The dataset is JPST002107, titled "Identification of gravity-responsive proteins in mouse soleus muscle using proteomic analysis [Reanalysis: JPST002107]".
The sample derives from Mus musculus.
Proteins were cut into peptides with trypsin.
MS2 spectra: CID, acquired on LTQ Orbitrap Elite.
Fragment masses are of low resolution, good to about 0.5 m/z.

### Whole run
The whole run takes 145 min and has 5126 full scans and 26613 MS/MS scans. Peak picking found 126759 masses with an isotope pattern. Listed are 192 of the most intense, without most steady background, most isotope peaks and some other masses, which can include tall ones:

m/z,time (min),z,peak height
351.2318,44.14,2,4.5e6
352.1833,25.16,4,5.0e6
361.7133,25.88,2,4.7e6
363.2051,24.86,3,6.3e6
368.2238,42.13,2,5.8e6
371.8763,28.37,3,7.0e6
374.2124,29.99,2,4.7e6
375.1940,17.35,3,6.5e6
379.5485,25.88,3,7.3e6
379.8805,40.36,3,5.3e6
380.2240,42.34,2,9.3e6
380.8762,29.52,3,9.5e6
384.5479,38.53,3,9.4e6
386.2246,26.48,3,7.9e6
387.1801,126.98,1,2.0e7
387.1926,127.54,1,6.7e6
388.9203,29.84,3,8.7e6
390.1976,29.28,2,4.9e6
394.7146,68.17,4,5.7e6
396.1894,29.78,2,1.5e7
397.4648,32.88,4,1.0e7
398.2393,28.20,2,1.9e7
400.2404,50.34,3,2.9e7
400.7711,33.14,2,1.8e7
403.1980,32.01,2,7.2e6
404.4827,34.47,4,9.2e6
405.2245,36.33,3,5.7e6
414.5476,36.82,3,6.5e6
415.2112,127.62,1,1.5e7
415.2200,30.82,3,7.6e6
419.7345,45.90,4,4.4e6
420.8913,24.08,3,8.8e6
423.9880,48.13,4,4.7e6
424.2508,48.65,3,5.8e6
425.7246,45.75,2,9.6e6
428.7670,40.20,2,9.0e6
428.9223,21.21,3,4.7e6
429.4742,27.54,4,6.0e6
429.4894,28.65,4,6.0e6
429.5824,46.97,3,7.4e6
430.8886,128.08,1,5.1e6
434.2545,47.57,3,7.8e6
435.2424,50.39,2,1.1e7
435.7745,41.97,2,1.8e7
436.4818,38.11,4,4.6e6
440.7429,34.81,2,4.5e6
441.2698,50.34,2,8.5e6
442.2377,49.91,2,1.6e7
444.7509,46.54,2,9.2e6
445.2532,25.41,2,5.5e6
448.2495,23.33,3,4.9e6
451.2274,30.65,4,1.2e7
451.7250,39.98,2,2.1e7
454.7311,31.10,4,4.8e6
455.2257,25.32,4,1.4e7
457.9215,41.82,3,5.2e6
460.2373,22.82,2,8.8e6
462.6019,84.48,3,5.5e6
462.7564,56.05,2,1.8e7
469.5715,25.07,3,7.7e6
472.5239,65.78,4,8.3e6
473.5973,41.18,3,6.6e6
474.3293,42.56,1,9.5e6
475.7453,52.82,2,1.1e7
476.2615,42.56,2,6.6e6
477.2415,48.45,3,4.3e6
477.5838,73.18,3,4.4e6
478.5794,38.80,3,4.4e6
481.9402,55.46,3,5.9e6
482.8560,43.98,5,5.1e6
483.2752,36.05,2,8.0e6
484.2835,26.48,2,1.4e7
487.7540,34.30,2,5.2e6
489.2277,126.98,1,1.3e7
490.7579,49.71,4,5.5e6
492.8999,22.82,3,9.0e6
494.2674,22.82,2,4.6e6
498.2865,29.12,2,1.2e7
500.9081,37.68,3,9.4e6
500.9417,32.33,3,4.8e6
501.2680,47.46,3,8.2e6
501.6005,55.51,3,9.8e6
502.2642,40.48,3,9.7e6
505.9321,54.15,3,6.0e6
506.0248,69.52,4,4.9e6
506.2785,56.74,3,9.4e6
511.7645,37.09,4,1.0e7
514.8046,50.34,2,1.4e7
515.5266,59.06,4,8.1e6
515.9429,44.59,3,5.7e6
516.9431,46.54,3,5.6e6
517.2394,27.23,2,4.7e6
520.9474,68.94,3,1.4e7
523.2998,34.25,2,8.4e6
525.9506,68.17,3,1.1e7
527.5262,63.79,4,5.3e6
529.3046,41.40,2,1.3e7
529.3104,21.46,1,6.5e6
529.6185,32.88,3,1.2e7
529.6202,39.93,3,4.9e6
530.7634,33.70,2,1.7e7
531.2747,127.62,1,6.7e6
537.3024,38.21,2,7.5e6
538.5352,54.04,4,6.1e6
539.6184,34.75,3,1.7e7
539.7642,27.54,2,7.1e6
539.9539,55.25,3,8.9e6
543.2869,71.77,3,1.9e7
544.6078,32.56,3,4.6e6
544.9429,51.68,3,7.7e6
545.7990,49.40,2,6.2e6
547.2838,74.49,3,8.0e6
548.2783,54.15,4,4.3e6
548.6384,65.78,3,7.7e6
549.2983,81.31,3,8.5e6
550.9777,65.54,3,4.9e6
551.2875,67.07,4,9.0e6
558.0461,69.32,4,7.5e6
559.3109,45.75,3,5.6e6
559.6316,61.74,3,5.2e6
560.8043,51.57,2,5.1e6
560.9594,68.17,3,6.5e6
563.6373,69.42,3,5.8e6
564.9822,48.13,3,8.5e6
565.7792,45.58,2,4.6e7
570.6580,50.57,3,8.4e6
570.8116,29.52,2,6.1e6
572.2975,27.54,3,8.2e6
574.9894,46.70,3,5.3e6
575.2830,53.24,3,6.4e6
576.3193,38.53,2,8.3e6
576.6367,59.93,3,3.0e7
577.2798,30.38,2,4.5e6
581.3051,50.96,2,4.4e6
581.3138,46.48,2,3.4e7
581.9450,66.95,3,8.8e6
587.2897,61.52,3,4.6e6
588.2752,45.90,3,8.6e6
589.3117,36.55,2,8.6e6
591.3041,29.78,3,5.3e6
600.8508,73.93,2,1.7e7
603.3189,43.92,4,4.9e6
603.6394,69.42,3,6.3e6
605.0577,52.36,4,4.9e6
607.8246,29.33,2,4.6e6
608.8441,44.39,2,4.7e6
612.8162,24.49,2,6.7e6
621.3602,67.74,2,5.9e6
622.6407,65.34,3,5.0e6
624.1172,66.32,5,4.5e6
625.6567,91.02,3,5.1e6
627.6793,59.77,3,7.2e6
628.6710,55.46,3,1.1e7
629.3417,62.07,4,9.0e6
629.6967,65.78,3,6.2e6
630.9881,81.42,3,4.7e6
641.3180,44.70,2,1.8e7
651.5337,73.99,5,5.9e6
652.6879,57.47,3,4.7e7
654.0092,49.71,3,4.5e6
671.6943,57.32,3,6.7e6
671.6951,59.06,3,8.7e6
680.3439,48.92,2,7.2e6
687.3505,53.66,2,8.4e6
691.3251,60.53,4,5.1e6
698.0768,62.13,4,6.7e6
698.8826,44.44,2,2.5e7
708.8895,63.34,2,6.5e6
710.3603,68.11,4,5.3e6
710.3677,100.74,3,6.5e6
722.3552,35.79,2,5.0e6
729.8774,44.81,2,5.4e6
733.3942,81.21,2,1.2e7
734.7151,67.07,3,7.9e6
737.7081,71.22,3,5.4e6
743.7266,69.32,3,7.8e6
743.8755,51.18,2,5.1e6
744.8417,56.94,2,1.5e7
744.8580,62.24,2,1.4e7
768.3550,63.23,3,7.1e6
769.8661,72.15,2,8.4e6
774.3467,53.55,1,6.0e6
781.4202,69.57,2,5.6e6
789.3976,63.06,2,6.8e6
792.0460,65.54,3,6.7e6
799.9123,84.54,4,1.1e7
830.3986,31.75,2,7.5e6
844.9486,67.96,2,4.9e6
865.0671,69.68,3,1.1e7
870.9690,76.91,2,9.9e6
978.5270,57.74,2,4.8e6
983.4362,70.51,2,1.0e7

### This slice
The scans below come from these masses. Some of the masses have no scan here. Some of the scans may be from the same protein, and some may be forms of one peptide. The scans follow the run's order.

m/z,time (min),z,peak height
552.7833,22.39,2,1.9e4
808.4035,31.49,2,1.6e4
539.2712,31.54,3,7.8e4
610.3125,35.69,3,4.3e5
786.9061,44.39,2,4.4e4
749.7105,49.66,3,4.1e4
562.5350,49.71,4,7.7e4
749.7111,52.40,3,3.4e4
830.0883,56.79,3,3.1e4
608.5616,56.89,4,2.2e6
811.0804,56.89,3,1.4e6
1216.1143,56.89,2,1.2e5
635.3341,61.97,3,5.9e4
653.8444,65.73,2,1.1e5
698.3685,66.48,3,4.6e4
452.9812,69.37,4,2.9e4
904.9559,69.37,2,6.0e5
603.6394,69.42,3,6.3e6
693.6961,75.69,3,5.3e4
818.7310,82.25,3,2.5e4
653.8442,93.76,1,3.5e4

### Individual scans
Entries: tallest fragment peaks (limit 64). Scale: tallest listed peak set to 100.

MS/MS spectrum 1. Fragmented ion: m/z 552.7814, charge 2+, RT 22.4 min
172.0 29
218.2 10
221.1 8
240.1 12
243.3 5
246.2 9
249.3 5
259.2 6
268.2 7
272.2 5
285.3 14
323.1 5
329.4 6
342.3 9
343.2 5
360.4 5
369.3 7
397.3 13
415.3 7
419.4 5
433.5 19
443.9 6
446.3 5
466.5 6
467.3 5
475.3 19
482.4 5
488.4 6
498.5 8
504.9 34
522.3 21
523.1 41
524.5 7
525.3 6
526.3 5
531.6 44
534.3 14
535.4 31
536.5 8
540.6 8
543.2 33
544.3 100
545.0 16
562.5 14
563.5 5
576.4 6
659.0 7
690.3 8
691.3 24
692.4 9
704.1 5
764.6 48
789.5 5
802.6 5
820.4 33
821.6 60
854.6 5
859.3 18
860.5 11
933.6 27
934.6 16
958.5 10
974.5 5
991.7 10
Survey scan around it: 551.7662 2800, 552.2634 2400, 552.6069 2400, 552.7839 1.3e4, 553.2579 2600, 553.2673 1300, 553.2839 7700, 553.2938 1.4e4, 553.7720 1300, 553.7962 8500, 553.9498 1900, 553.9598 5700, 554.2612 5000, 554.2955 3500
Interpretation: [+43.0058]-QLEEESKAK (0.85)
Interpreted peaks: {"y2 +AK": 218.2, "y4 +SK": 433.5, "y5 +E": 562.5, "y6 +E": 691.3, "y7 +E": 820.4, "y8 +L": 933.6, "b1 +[+43.0058]-Q": 172.0, "b2 +L": 285.3, "b4 +EE": 543.2, "b8": 958.5, "y3-NH3": 329.4, "y4-H2O": 415.3, "b2-NH3": 268.2, "b3-NH3": 397.3, "y5 isotope": 563.5, "y6 isotope": 692.4, "y8 isotope": 934.6}

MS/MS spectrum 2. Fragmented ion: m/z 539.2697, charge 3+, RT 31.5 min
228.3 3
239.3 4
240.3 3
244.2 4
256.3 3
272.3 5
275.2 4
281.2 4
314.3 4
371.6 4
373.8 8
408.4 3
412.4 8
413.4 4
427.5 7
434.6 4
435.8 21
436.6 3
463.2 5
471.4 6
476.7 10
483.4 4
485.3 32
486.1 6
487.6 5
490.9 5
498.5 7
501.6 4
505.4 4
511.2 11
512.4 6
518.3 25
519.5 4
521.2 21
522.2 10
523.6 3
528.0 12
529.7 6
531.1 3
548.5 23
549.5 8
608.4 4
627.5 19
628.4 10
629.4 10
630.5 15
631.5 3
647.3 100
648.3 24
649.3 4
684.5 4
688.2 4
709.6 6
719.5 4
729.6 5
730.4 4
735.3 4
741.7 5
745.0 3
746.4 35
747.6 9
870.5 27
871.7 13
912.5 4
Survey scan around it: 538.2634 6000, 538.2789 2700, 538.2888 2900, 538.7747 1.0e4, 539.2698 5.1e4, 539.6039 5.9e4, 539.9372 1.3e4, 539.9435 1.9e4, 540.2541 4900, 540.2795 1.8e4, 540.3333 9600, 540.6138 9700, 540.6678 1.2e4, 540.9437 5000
Interpretation: VRELENEVENEQK (0.99)
Interpreted peaks: {"y2 +QK": 275.2, "y4 +NE": 518.3, "y5 +E": 647.3, "y6 +V": 746.4, "y6++": 373.8, "b2 +VR": 256.3, "b4 +EL": 498.5, "b5 +E": 627.5, "b7 +NE": 870.5, "b7++": 435.8, "b8++ +V": 485.3, "a2": 228.3, "y4 isotope": 519.5, "b5 isotope": 628.4, "y5 isotope": 648.3, "b7 isotope": 871.7}

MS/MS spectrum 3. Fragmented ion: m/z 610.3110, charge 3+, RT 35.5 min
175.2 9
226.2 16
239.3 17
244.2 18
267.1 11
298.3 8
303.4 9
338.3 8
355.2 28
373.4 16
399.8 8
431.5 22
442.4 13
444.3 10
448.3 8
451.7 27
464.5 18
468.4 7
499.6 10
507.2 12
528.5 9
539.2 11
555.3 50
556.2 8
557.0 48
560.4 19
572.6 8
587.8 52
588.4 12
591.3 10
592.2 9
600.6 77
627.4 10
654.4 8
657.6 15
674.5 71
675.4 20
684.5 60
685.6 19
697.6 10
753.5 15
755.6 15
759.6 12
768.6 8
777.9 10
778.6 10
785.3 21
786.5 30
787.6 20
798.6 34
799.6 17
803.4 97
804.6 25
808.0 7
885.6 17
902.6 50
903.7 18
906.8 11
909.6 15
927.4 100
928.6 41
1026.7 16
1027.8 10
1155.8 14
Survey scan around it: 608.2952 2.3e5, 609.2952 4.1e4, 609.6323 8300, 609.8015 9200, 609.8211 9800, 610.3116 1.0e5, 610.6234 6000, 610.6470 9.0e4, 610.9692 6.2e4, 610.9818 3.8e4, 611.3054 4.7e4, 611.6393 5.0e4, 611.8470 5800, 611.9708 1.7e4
Interpretation: [+57.0215]-VRELENEVENEQKR (0.40); VRE[+57.0215]LENEVENEQKR (0.30)
Same sequence; the site is what is uncertain.
Interpreted peaks for the first candidate: {"y1 +R": 175.2, "y2 +K": 303.4, "y3 +Q": 431.5, "y4 +E": 560.4, "y5 +N": 674.5, "y6 +E": 803.4, "y7 +V": 902.6, "b3 +[+57.0215]-VRE": 442.4, "b4 +L": 555.3, "b5 +E": 684.5, "b6 +N": 798.6, "b6++": 399.8, "b7 +E": 927.4, "b7++": 464.5, "b8 +V": 1026.7, "b9 +E": 1155.8, "y6-NH3": 786.5, "y7-NH3": 885.6, "b4 isotope": 556.2, "y5 isotope": 675.4, "b5 isotope": 685.6, "b6 isotope": 799.6, "y6 isotope": 804.6, "y7 isotope": 903.7, "b7 isotope": 928.6, "b8 isotope": 1027.8}

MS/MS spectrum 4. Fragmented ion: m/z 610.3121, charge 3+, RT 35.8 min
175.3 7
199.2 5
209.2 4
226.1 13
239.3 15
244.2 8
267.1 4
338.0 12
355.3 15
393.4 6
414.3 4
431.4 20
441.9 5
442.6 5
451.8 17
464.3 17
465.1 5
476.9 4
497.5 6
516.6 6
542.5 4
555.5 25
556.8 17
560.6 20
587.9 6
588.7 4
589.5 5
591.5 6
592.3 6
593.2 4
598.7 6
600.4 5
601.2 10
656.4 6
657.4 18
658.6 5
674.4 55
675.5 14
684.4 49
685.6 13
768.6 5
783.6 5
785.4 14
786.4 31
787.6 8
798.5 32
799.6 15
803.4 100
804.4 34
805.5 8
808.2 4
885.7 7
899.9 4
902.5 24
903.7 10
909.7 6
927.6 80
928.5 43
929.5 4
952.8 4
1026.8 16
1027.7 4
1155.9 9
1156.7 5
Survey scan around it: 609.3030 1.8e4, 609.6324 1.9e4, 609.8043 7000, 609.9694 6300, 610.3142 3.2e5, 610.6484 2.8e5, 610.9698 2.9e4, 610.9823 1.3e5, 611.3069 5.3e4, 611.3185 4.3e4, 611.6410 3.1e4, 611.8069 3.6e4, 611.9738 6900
Interpretation: [+57.0215]-VRELENEVENEQKR (0.65); VRE[+57.0215]LENEVENEQKR (0.20)
Same sequence; the site is what is uncertain.
Interpreted peaks for the first candidate: {"y1 +R": 175.3, "y3 +QK": 431.4, "y4 +E": 560.6, "y5 +N": 674.4, "y5++": 338.0, "y6 +E": 803.4, "y7 +V": 902.5, "y7++": 451.8, "y8++ +E": 516.6, "b4": 555.5, "b5 +E": 684.4, "b6 +N": 798.5, "b7 +E": 927.6, "b7++": 464.3, "y4-H2O": 542.5, "y5-NH3": 657.4, "y6-H2O": 785.4, "y6-NH3": 786.4, "y5-NH3 isotope": 658.6, "y5 isotope": 675.5, "b5 isotope": 685.6, "y6-NH3 isotope": 787.6, "b6 isotope": 799.6, "y6 isotope": 804.4, "y7 isotope": 903.7, "b7 isotope": 928.5}

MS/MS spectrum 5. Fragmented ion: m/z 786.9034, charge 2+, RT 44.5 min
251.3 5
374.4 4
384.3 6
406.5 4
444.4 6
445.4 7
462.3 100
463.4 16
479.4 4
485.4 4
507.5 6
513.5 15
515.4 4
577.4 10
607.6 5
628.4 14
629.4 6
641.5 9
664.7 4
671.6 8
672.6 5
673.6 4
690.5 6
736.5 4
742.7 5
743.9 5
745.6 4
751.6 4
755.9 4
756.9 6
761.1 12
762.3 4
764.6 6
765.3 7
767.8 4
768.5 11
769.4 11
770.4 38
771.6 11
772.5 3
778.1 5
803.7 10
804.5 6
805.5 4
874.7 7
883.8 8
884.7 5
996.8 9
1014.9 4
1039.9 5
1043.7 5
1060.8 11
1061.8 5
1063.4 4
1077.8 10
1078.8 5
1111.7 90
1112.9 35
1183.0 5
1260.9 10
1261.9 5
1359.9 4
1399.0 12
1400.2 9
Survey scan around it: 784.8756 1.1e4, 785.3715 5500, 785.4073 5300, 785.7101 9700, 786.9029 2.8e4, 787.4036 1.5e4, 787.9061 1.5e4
Interpretation: [+57.0215]-RVAEQELLDASER (0.80)
Interpreted peaks: {"y4": 462.3, "y5 +D": 577.4, "y6 +L": 690.5, "y7 +L": 803.7, "y9 +QE": 1060.8, "y11 +AE": 1260.9, "y12 +V": 1359.9, "b3 +[+57.0215]-RVA": 384.3, "b4 +E": 513.5, "b5 +Q": 641.5, "b6 +E": 770.4, "b7 +L": 883.8, "b8 +L": 996.8, "b9 +D": 1111.7, "b10 +A": 1183.0, "b12 +SE": 1399.0, "y3-NH3": 374.4, "y4-H2O": 444.4, "y4-NH3": 445.4, "y9-NH3": 1043.7, "a4": 485.4, "a6": 742.7, "p-H2O++": 778.1, "y4 isotope": 463.4, "y7 isotope": 804.5, "b7 isotope": 884.7, "y9 isotope": 1061.8, "b9 isotope": 1112.9, "y11 isotope": 1261.9, "b12 isotope": 1400.2}

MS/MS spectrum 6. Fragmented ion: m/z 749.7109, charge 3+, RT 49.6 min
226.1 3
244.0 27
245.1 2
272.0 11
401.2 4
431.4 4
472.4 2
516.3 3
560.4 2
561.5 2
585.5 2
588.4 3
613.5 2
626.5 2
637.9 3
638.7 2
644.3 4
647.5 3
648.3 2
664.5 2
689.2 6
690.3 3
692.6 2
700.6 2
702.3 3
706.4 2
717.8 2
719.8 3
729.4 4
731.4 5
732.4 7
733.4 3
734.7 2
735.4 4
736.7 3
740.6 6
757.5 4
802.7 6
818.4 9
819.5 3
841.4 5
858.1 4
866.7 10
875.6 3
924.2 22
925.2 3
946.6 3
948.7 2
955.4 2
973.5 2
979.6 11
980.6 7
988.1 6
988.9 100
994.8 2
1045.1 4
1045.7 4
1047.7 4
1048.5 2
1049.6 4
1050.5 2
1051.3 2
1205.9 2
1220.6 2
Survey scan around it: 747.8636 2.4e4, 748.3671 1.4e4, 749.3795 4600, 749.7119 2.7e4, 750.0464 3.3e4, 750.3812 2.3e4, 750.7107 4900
Interpretation: [+57.0215]-TLEDQLSEVKTKEEEQQR (0.90)
Interpreted peaks: {"y3 +QQR": 431.4, "y5 +EE": 689.2, "y6 +E": 818.4, "y7 +K": 946.6, "y8 +T": 1047.7, "y9++ +K": 588.4, "y10++ +V": 637.9, "y13++ +LSE": 802.7, "y14++ +Q": 866.7, "y15++ +D": 924.2, "y16++ +E": 988.9, "y17++ +L": 1045.1, "b2 +[+57.0215]-TL": 272.0, "b3 +E": 401.2, "b4 +D": 516.3, "b5 +Q": 644.3, "b6 +L": 757.5, "b8 +SE": 973.5, "y16-H2O++": 979.6, "a2": 244.0, "y5 isotope": 690.3, "y6 isotope": 819.5, "y8 isotope": 1048.5}

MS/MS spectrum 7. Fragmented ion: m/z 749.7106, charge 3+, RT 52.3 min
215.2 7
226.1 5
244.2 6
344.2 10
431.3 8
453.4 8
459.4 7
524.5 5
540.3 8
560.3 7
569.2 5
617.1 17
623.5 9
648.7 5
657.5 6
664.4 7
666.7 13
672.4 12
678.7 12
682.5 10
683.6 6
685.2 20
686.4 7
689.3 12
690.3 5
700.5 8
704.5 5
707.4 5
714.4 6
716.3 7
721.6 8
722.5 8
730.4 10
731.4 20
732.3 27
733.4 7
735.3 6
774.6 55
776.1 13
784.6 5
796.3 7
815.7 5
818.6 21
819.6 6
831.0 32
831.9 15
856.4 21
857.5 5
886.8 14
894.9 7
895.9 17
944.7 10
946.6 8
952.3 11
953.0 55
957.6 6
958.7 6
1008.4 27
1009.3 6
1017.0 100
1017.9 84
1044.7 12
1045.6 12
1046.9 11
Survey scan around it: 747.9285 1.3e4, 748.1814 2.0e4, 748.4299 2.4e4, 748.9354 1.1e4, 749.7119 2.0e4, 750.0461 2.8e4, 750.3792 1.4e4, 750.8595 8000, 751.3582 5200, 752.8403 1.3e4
Interpretation: unknown

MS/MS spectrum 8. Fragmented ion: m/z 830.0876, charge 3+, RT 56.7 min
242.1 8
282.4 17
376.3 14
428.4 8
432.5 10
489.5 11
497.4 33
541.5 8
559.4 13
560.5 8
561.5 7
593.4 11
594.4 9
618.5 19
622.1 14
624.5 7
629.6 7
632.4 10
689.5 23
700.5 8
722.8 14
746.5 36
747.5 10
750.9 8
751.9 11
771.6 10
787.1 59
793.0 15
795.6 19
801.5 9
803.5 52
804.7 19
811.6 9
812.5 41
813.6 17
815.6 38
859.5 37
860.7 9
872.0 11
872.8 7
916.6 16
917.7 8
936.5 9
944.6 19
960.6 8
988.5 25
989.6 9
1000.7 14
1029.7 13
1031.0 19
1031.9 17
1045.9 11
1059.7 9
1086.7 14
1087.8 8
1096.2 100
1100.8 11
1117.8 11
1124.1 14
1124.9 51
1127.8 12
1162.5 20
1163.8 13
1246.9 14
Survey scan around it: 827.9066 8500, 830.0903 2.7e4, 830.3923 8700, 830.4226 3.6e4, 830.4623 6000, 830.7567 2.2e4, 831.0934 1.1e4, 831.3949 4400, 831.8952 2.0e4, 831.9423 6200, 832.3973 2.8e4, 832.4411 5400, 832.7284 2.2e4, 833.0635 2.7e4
Interpretation: IKE[+57.0215]LTERAEDEEEINAELTAK (0.40); [+57.0215]-IKELTERAEDEEEINAELTAK (0.20); IK[+57.0215]ELTERAEDEEEINAELTAK (0.10)
Same sequence; the site is what is uncertain.
Interpreted peaks for the first candidate: {"y4": 432.5, "y6 +AE": 632.4, "y7 +N": 746.5, "y8 +I": 859.5, "y9 +E": 988.5, "y10++ +E": 559.4, "y18++": 1031.0, "y19++ +E[+57.0215]": 1124.1, "b2 +IK": 242.1, "b3 +E[+57.0215]": 428.4, "b4 +L": 541.5, "b6 +TE": 771.6, "b10++": 622.1, "b12++ +EE": 750.9, "b13++ +E": 815.6, "b14++ +I": 872.0, "b20-H2O++": 1162.5, "y7 isotope": 747.5, "y9 isotope": 989.6}

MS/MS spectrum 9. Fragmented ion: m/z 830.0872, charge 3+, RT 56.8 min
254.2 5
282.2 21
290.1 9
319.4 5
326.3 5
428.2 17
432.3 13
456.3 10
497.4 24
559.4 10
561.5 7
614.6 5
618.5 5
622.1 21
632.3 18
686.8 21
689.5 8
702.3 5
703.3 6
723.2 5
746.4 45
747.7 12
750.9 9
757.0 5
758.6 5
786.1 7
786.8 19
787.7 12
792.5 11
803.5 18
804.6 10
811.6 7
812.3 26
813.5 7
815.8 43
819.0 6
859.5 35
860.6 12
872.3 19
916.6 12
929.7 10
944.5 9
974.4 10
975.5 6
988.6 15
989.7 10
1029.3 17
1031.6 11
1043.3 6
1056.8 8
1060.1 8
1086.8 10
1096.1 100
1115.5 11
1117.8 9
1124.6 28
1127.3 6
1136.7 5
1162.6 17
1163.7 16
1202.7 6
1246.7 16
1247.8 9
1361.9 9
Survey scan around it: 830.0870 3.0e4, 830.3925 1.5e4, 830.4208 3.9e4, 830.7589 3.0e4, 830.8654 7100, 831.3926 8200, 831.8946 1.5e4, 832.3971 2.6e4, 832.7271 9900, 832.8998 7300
Interpretation: [+57.0215]-IKELTERAEDEEEINAELTAK (0.65); IK[+57.0215]ELTERAEDEEEINAELTAK (0.10)
Same sequence; the site is what is uncertain.
Interpreted peaks for the first candidate: {"y4": 432.3, "y5 +E": 561.5, "y6 +A": 632.3, "y7 +N": 746.4, "y8 +I": 859.5, "y9 +E": 988.6, "y10++ +E": 559.4, "y11 +E": 1246.7, "y17++": 974.4, "b3 +[+57.0215]-IKE": 428.2, "b10++": 622.1, "b11++ +E": 686.8, "b12++ +E": 750.9, "b13++ +E": 815.8, "b14++ +I": 872.3, "b17++ +NAE": 1029.3, "b2-NH3": 282.2, "b20-H2O++": 1162.6, "y8 isotope": 860.6, "y9 isotope": 989.7, "y11 isotope": 1247.8}

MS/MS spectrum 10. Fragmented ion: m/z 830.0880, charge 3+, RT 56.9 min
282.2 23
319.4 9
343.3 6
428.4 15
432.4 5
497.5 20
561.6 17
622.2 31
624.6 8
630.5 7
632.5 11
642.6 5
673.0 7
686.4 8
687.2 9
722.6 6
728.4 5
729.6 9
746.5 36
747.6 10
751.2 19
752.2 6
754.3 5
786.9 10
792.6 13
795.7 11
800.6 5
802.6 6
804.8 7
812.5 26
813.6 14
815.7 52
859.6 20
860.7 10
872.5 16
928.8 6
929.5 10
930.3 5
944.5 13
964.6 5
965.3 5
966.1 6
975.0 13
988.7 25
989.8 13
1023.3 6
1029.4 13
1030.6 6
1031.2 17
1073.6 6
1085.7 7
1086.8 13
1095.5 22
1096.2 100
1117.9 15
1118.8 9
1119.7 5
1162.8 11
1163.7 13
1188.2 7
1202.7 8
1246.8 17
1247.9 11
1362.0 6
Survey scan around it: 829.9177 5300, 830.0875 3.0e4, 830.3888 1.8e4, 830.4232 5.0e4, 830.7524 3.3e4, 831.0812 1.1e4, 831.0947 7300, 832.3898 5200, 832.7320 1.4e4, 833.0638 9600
Interpretation: [+57.0215]-IKELTERAEDEEEINAELTAK (0.50); IK[+57.0215]ELTERAEDEEEINAELTAK (0.35)
Same sequence; the site is what is uncertain.
Interpreted peaks for the first candidate: {"y3 +TAK": 319.4, "y4 +L": 432.4, "y5 +E": 561.6, "y6 +A": 632.5, "y7 +N": 746.5, "y8 +I": 859.6, "y9 +E": 988.7, "y11 +EE": 1246.8, "y18++": 1031.2, "y19++ +E": 1095.5, "b3 +[+57.0215]-IKE": 428.4, "b5 +LT": 642.6, "b10++": 622.2, "b12++ +EE": 751.2, "b13++ +E": 815.7, "b16++ +INA": 964.6, "b17++ +E": 1029.4, "b18++ +L": 1085.7, "y7-NH3": 729.6, "y19-H2O++": 1086.8, "b2-NH3": 282.2, "b20-H2O++": 1162.8, "y7 isotope": 747.6, "y8 isotope": 860.7, "y9 isotope": 989.8, "y11 isotope": 1247.9}

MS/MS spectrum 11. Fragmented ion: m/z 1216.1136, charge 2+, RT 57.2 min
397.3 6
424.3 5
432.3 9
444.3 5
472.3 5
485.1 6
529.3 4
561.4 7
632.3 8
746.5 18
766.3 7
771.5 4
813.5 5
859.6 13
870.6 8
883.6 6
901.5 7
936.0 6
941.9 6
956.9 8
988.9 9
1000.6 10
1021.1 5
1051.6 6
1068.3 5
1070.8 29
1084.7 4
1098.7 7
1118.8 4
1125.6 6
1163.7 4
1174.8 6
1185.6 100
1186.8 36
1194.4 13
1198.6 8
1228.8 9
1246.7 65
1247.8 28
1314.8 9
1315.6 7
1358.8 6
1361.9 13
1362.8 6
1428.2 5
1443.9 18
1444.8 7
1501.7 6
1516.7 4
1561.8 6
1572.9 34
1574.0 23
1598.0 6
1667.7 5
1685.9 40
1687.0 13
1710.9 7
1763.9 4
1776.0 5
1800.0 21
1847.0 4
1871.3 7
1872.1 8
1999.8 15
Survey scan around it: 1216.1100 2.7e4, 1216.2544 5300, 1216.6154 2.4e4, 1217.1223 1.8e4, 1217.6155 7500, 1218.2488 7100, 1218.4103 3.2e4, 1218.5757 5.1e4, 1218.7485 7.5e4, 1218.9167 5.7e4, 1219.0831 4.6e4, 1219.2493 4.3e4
Interpretation: IKELTERAEDEEEINAELTAK (0.99)
Interpreted peaks: {"y4": 432.3, "y5 +E": 561.4, "y6 +A": 632.3, "y7 +N": 746.5, "y8 +I": 859.6, "y9 +E": 988.9, "y11 +EE": 1246.7, "y12 +D": 1361.9, "y14 +AE": 1561.8, "y16 +ER": 1847.0, "b7": 870.6, "b9 +AE": 1070.8, "b10 +D": 1185.6, "b11 +E": 1314.8, "b12 +E": 1443.9, "b13 +E": 1572.9, "b14 +I": 1685.9, "b15 +N": 1800.0, "b17 +AE": 1999.8, "b17++": 1000.6, "y11-H2O": 1228.8, "b10 isotope": 1186.8, "y11 isotope": 1247.8, "b11 isotope": 1315.6, "y12 isotope": 1362.8, "b12 isotope": 1444.8, "b13 isotope": 1574.0, "b14 isotope": 1687.0}

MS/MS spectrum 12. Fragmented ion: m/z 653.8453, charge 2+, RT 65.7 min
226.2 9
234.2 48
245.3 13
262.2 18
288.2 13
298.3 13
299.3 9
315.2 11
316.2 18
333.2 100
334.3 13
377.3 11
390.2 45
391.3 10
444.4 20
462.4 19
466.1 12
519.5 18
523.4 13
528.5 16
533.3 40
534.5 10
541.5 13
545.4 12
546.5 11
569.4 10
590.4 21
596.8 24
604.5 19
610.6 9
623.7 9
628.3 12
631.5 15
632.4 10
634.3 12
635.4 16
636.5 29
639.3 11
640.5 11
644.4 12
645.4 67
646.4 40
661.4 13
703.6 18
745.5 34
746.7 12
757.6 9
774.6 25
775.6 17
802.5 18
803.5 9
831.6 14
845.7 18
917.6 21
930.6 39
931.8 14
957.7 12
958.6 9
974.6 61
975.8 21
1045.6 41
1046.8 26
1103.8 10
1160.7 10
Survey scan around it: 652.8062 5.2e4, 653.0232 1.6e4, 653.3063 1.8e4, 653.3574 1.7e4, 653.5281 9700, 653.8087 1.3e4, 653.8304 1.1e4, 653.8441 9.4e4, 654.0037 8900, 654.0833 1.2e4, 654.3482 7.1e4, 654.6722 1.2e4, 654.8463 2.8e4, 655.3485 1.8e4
Interpretation: NFDK[+57.0215]VLAEWK (0.75)
Interpreted peaks: {"y2 +WK": 333.2, "y3 +E": 462.4, "y4 +A": 533.3, "y6 +VL": 745.5, "y7 +K[+57.0215]": 930.6, "y7++": 466.1, "y8 +D": 1045.6, "y8++": 523.4, "b2 +NF": 262.2, "b3 +D": 377.3, "b5 +K[+57.0215]V": 661.4, "b6 +L": 774.6, "b7 +A": 845.7, "b8 +E": 974.6, "b9 +W": 1160.7, "b2-NH3": 245.3, "b5-NH3": 644.4, "a2": 234.2, "y4 isotope": 534.5, "y6 isotope": 746.7, "y7 isotope": 931.8, "b8 isotope": 975.8, "y8 isotope": 1046.8}

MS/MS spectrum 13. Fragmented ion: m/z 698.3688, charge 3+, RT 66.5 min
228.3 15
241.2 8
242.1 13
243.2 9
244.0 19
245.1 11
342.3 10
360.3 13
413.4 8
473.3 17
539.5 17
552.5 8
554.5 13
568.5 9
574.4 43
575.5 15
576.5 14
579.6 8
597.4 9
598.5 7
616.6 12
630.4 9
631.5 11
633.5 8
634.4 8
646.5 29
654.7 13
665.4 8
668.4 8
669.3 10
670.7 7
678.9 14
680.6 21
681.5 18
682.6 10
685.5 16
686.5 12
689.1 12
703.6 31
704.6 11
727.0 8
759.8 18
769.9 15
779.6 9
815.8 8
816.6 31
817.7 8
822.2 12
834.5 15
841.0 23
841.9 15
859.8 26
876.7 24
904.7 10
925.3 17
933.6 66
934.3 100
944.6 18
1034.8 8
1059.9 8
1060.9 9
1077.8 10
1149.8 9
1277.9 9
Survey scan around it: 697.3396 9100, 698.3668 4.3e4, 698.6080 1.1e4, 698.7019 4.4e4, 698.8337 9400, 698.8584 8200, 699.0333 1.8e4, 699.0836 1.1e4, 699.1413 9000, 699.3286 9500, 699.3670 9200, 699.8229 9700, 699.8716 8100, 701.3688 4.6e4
Interpretation: VKNAYEESLDQLETLK[+57.0215]R (0.70)
Interpreted peaks: {"y2 +K[+57.0215]R": 360.3, "y3 +L": 473.3, "y4 +T": 574.4, "y5 +E": 703.6, "y6 +L": 816.6, "y7 +Q": 944.6, "y13++": 841.0, "y14++ +A": 876.7, "y15++ +N": 933.6, "b2 +VK": 228.3, "b3 +N": 342.3, "b4 +A": 413.4, "b7 +YEE": 834.5, "b9 +SL": 1034.8, "b11 +DQ": 1277.9, "y5-H2O": 685.5, "y10++ or b11-H2O++": 630.4, "y5 isotope": 704.6, "y6 isotope": 817.7}

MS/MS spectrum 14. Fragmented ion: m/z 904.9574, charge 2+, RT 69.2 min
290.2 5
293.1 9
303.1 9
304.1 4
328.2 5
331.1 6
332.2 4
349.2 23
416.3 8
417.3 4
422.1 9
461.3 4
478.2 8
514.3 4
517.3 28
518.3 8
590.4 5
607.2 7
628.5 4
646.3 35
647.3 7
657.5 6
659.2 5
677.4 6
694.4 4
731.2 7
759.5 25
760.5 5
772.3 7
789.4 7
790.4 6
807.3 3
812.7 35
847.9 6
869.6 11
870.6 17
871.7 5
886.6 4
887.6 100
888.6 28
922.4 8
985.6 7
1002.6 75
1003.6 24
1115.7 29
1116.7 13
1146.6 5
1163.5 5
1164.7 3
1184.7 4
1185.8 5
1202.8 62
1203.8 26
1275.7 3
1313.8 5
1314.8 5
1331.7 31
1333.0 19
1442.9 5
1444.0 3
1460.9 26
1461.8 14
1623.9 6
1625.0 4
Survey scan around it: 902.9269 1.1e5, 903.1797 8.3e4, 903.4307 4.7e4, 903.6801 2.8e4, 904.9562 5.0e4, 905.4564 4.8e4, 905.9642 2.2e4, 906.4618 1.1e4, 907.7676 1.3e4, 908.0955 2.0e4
Interpretation: NAYEESLDQLETLKR (0.99)
Interpreted peaks: {"y2 +KR": 303.1, "y3 +L": 416.3, "y4 +T": 517.3, "y5 +E": 646.3, "y6 +L": 759.5, "y7 +Q": 887.6, "y8 +D": 1002.6, "y9 +L": 1115.7, "y10 +S": 1202.8, "y11 +E": 1331.7, "y12 +E": 1460.9, "y13 +Y": 1623.9, "y13++": 812.7, "y14++ +A": 847.9, "b3 +NAY": 349.2, "b4 +E": 478.2, "b5 +E": 607.2, "b6 +S": 694.4, "b7 +L": 807.3, "b8 +D": 922.4, "b10 +QL": 1163.5, "y7-H2O": 869.6, "y7-NH3": 870.6, "y8-NH3": 985.6, "y10-H2O": 1184.7, "y11-H2O": 1313.8, "y12-H2O": 1442.9, "b3-H2O": 331.1, "b4-NH3": 461.3, "b6-NH3": 677.4, "b7-H2O": 789.4, "b10-NH3": 1146.6, "y4 isotope": 518.3, "y5 isotope": 647.3, "y6 isotope": 760.5, "y7-NH3 isotope": 871.7, "y7 isotope": 888.6, "y8 isotope": 1003.6, "y9 isotope": 1116.7, "b10 isotope": 1164.7, "y10 isotope": 1203.8, "y11-H2O isotope": 1314.8, "y12-H2O isotope": 1444.0, "y12 isotope": 1461.8, "y13 isotope": 1625.0}

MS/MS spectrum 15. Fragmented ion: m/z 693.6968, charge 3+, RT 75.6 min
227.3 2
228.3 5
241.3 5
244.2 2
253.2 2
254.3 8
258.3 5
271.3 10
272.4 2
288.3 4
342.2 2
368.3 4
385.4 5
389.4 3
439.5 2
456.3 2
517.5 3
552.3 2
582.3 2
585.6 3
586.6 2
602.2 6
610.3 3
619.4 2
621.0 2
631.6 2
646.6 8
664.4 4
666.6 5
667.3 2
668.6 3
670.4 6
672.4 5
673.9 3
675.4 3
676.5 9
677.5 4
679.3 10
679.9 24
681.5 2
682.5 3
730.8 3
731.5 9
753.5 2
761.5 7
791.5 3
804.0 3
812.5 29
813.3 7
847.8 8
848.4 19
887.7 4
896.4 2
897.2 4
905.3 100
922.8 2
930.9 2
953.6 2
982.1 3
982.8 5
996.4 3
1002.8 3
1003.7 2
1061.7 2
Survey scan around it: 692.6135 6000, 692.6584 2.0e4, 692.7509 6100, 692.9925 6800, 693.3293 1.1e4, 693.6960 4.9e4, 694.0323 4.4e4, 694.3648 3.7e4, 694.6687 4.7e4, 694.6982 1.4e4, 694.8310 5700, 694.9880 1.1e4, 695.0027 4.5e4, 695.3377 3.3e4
Interpretation: VK[+43.0058]NAYEESLDQLETLKR (0.45); [+43.0058]-VKNAYEESLDQLETLKR (0.40)
Same sequence; the site is what is uncertain.
Interpreted peaks for the first candidate: {"y4": 517.5, "y5 +E": 646.6, "y7 +QL": 887.7, "y8 +D": 1002.8, "y11++ +ESL": 666.6, "y13++ +YE": 812.5, "y14++ +A": 848.4, "y15++ +N": 905.3, "b2 +VK[+43.0058]": 271.3, "b3 +N": 385.4, "b4 +A": 456.3, "b5 +Y": 619.4, "b2-NH3": 254.3, "b3-NH3": 368.3, "y8 isotope": 1003.7}

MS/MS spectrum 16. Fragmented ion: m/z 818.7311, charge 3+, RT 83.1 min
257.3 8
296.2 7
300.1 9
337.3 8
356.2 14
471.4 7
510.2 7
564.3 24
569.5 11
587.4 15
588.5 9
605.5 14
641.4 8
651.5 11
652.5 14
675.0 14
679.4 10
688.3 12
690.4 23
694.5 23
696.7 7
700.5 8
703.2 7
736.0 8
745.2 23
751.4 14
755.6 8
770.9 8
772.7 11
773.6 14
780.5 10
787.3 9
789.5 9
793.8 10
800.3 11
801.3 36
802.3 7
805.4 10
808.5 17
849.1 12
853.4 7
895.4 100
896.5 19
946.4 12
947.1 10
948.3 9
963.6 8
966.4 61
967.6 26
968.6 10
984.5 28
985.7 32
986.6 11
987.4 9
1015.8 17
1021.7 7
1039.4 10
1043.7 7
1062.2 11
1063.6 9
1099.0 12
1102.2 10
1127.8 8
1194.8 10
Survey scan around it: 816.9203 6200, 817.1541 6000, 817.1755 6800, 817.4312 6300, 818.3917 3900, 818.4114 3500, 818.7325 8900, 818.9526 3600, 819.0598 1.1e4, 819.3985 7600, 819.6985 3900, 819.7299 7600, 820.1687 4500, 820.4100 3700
Interpretation: EKSELK[+57.0215]MEIDDLASNMETVSK (0.40); EKSELKME[+57.0215]IDDLASNMETVSK (0.10); EKSELKM[+57.0215]EIDDLASNMETVSK (0.10); EKSELKMEID[+57.0215]DLASNMETVSK (0.05)
Same sequence; the site is what is uncertain.
Interpreted peaks for the first candidate: {"y6": 694.5, "y7 +N": 808.5, "y8 +S": 895.4, "y9 +A": 966.4, "y11 +DL": 1194.8, "y19++": 1099.0, "b5": 587.4, "b11++": 688.3, "b12++ +L": 745.2, "b13++ +A": 780.5, "y13-H2O++": 703.2, "b5-H2O": 569.5, "b9-H2O": 1127.8, "b12-H2O++": 736.0, "b19-H2O++": 1102.2, "y8 isotope": 896.5}

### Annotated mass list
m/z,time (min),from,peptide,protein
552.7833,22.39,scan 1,[+43.0058]-QLEEESKAK,Myh4 (or a close relative)
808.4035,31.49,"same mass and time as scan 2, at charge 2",VRELENEVENEQK,Myh4
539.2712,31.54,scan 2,VRELENEVENEQK,Myh4
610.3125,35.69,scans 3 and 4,[+57.0215]-VRELENEVENEQKR (site uncertain),Myh4
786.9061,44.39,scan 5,[+57.0215]-RVAEQELLDASER (uncertain),"Myh4, if the peptide is right"
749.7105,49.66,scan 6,[+57.0215]-TLEDQLSEVKTKEEEQQR,Myh4
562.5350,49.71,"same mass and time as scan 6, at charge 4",[+57.0215]-TLEDQLSEVKTKEEEQQR,Myh4
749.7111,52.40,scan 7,unknown,-
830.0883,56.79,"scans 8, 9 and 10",[+57.0215]-IKELTERAEDEEEINAELTAK (uncertain),"Myh4, if the peptide is right"
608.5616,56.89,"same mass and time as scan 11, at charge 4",IKELTERAEDEEEINAELTAK,Myh4
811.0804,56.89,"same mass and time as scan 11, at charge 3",IKELTERAEDEEEINAELTAK,Myh4
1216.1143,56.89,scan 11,IKELTERAEDEEEINAELTAK,Myh4
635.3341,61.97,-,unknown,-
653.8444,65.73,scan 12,NFDK[+57.0215]VLAEWK (uncertain),"Myh4 (or a close relative), if the peptide is right"
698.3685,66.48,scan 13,VKNAYEESLDQLETLK[+57.0215]R (uncertain),"Myh4, if the peptide is right"
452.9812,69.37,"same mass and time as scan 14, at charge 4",NAYEESLDQLETLKR,Myh4 (or a close relative)
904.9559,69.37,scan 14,NAYEESLDQLETLKR,Myh4 (or a close relative)
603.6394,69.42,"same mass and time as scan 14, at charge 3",NAYEESLDQLETLKR,Myh4 (or a close relative)
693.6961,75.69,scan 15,VK[+43.0058]NAYEESLDQLETLKR (site uncertain),Myh4
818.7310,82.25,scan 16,EKSELK[+57.0215]MEIDDLASNMETVSK (only a guess),"Myh4, if the peptide is right"
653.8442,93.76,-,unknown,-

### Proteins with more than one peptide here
- Scans 1, 2, 4, 6, 10, 11, 14 and 15: 7 peptides of Myosin-4 (Myh4, Q5SX39). These scans cover residues 923-943, 1255-1272, 1322-1330, 1488-1504 and 1823-1836 of its 1939 residues. 2 of the peptides could also come from a close relative. Scans 3, 5, 8, 9, 12, 13 and 16 may belong here too.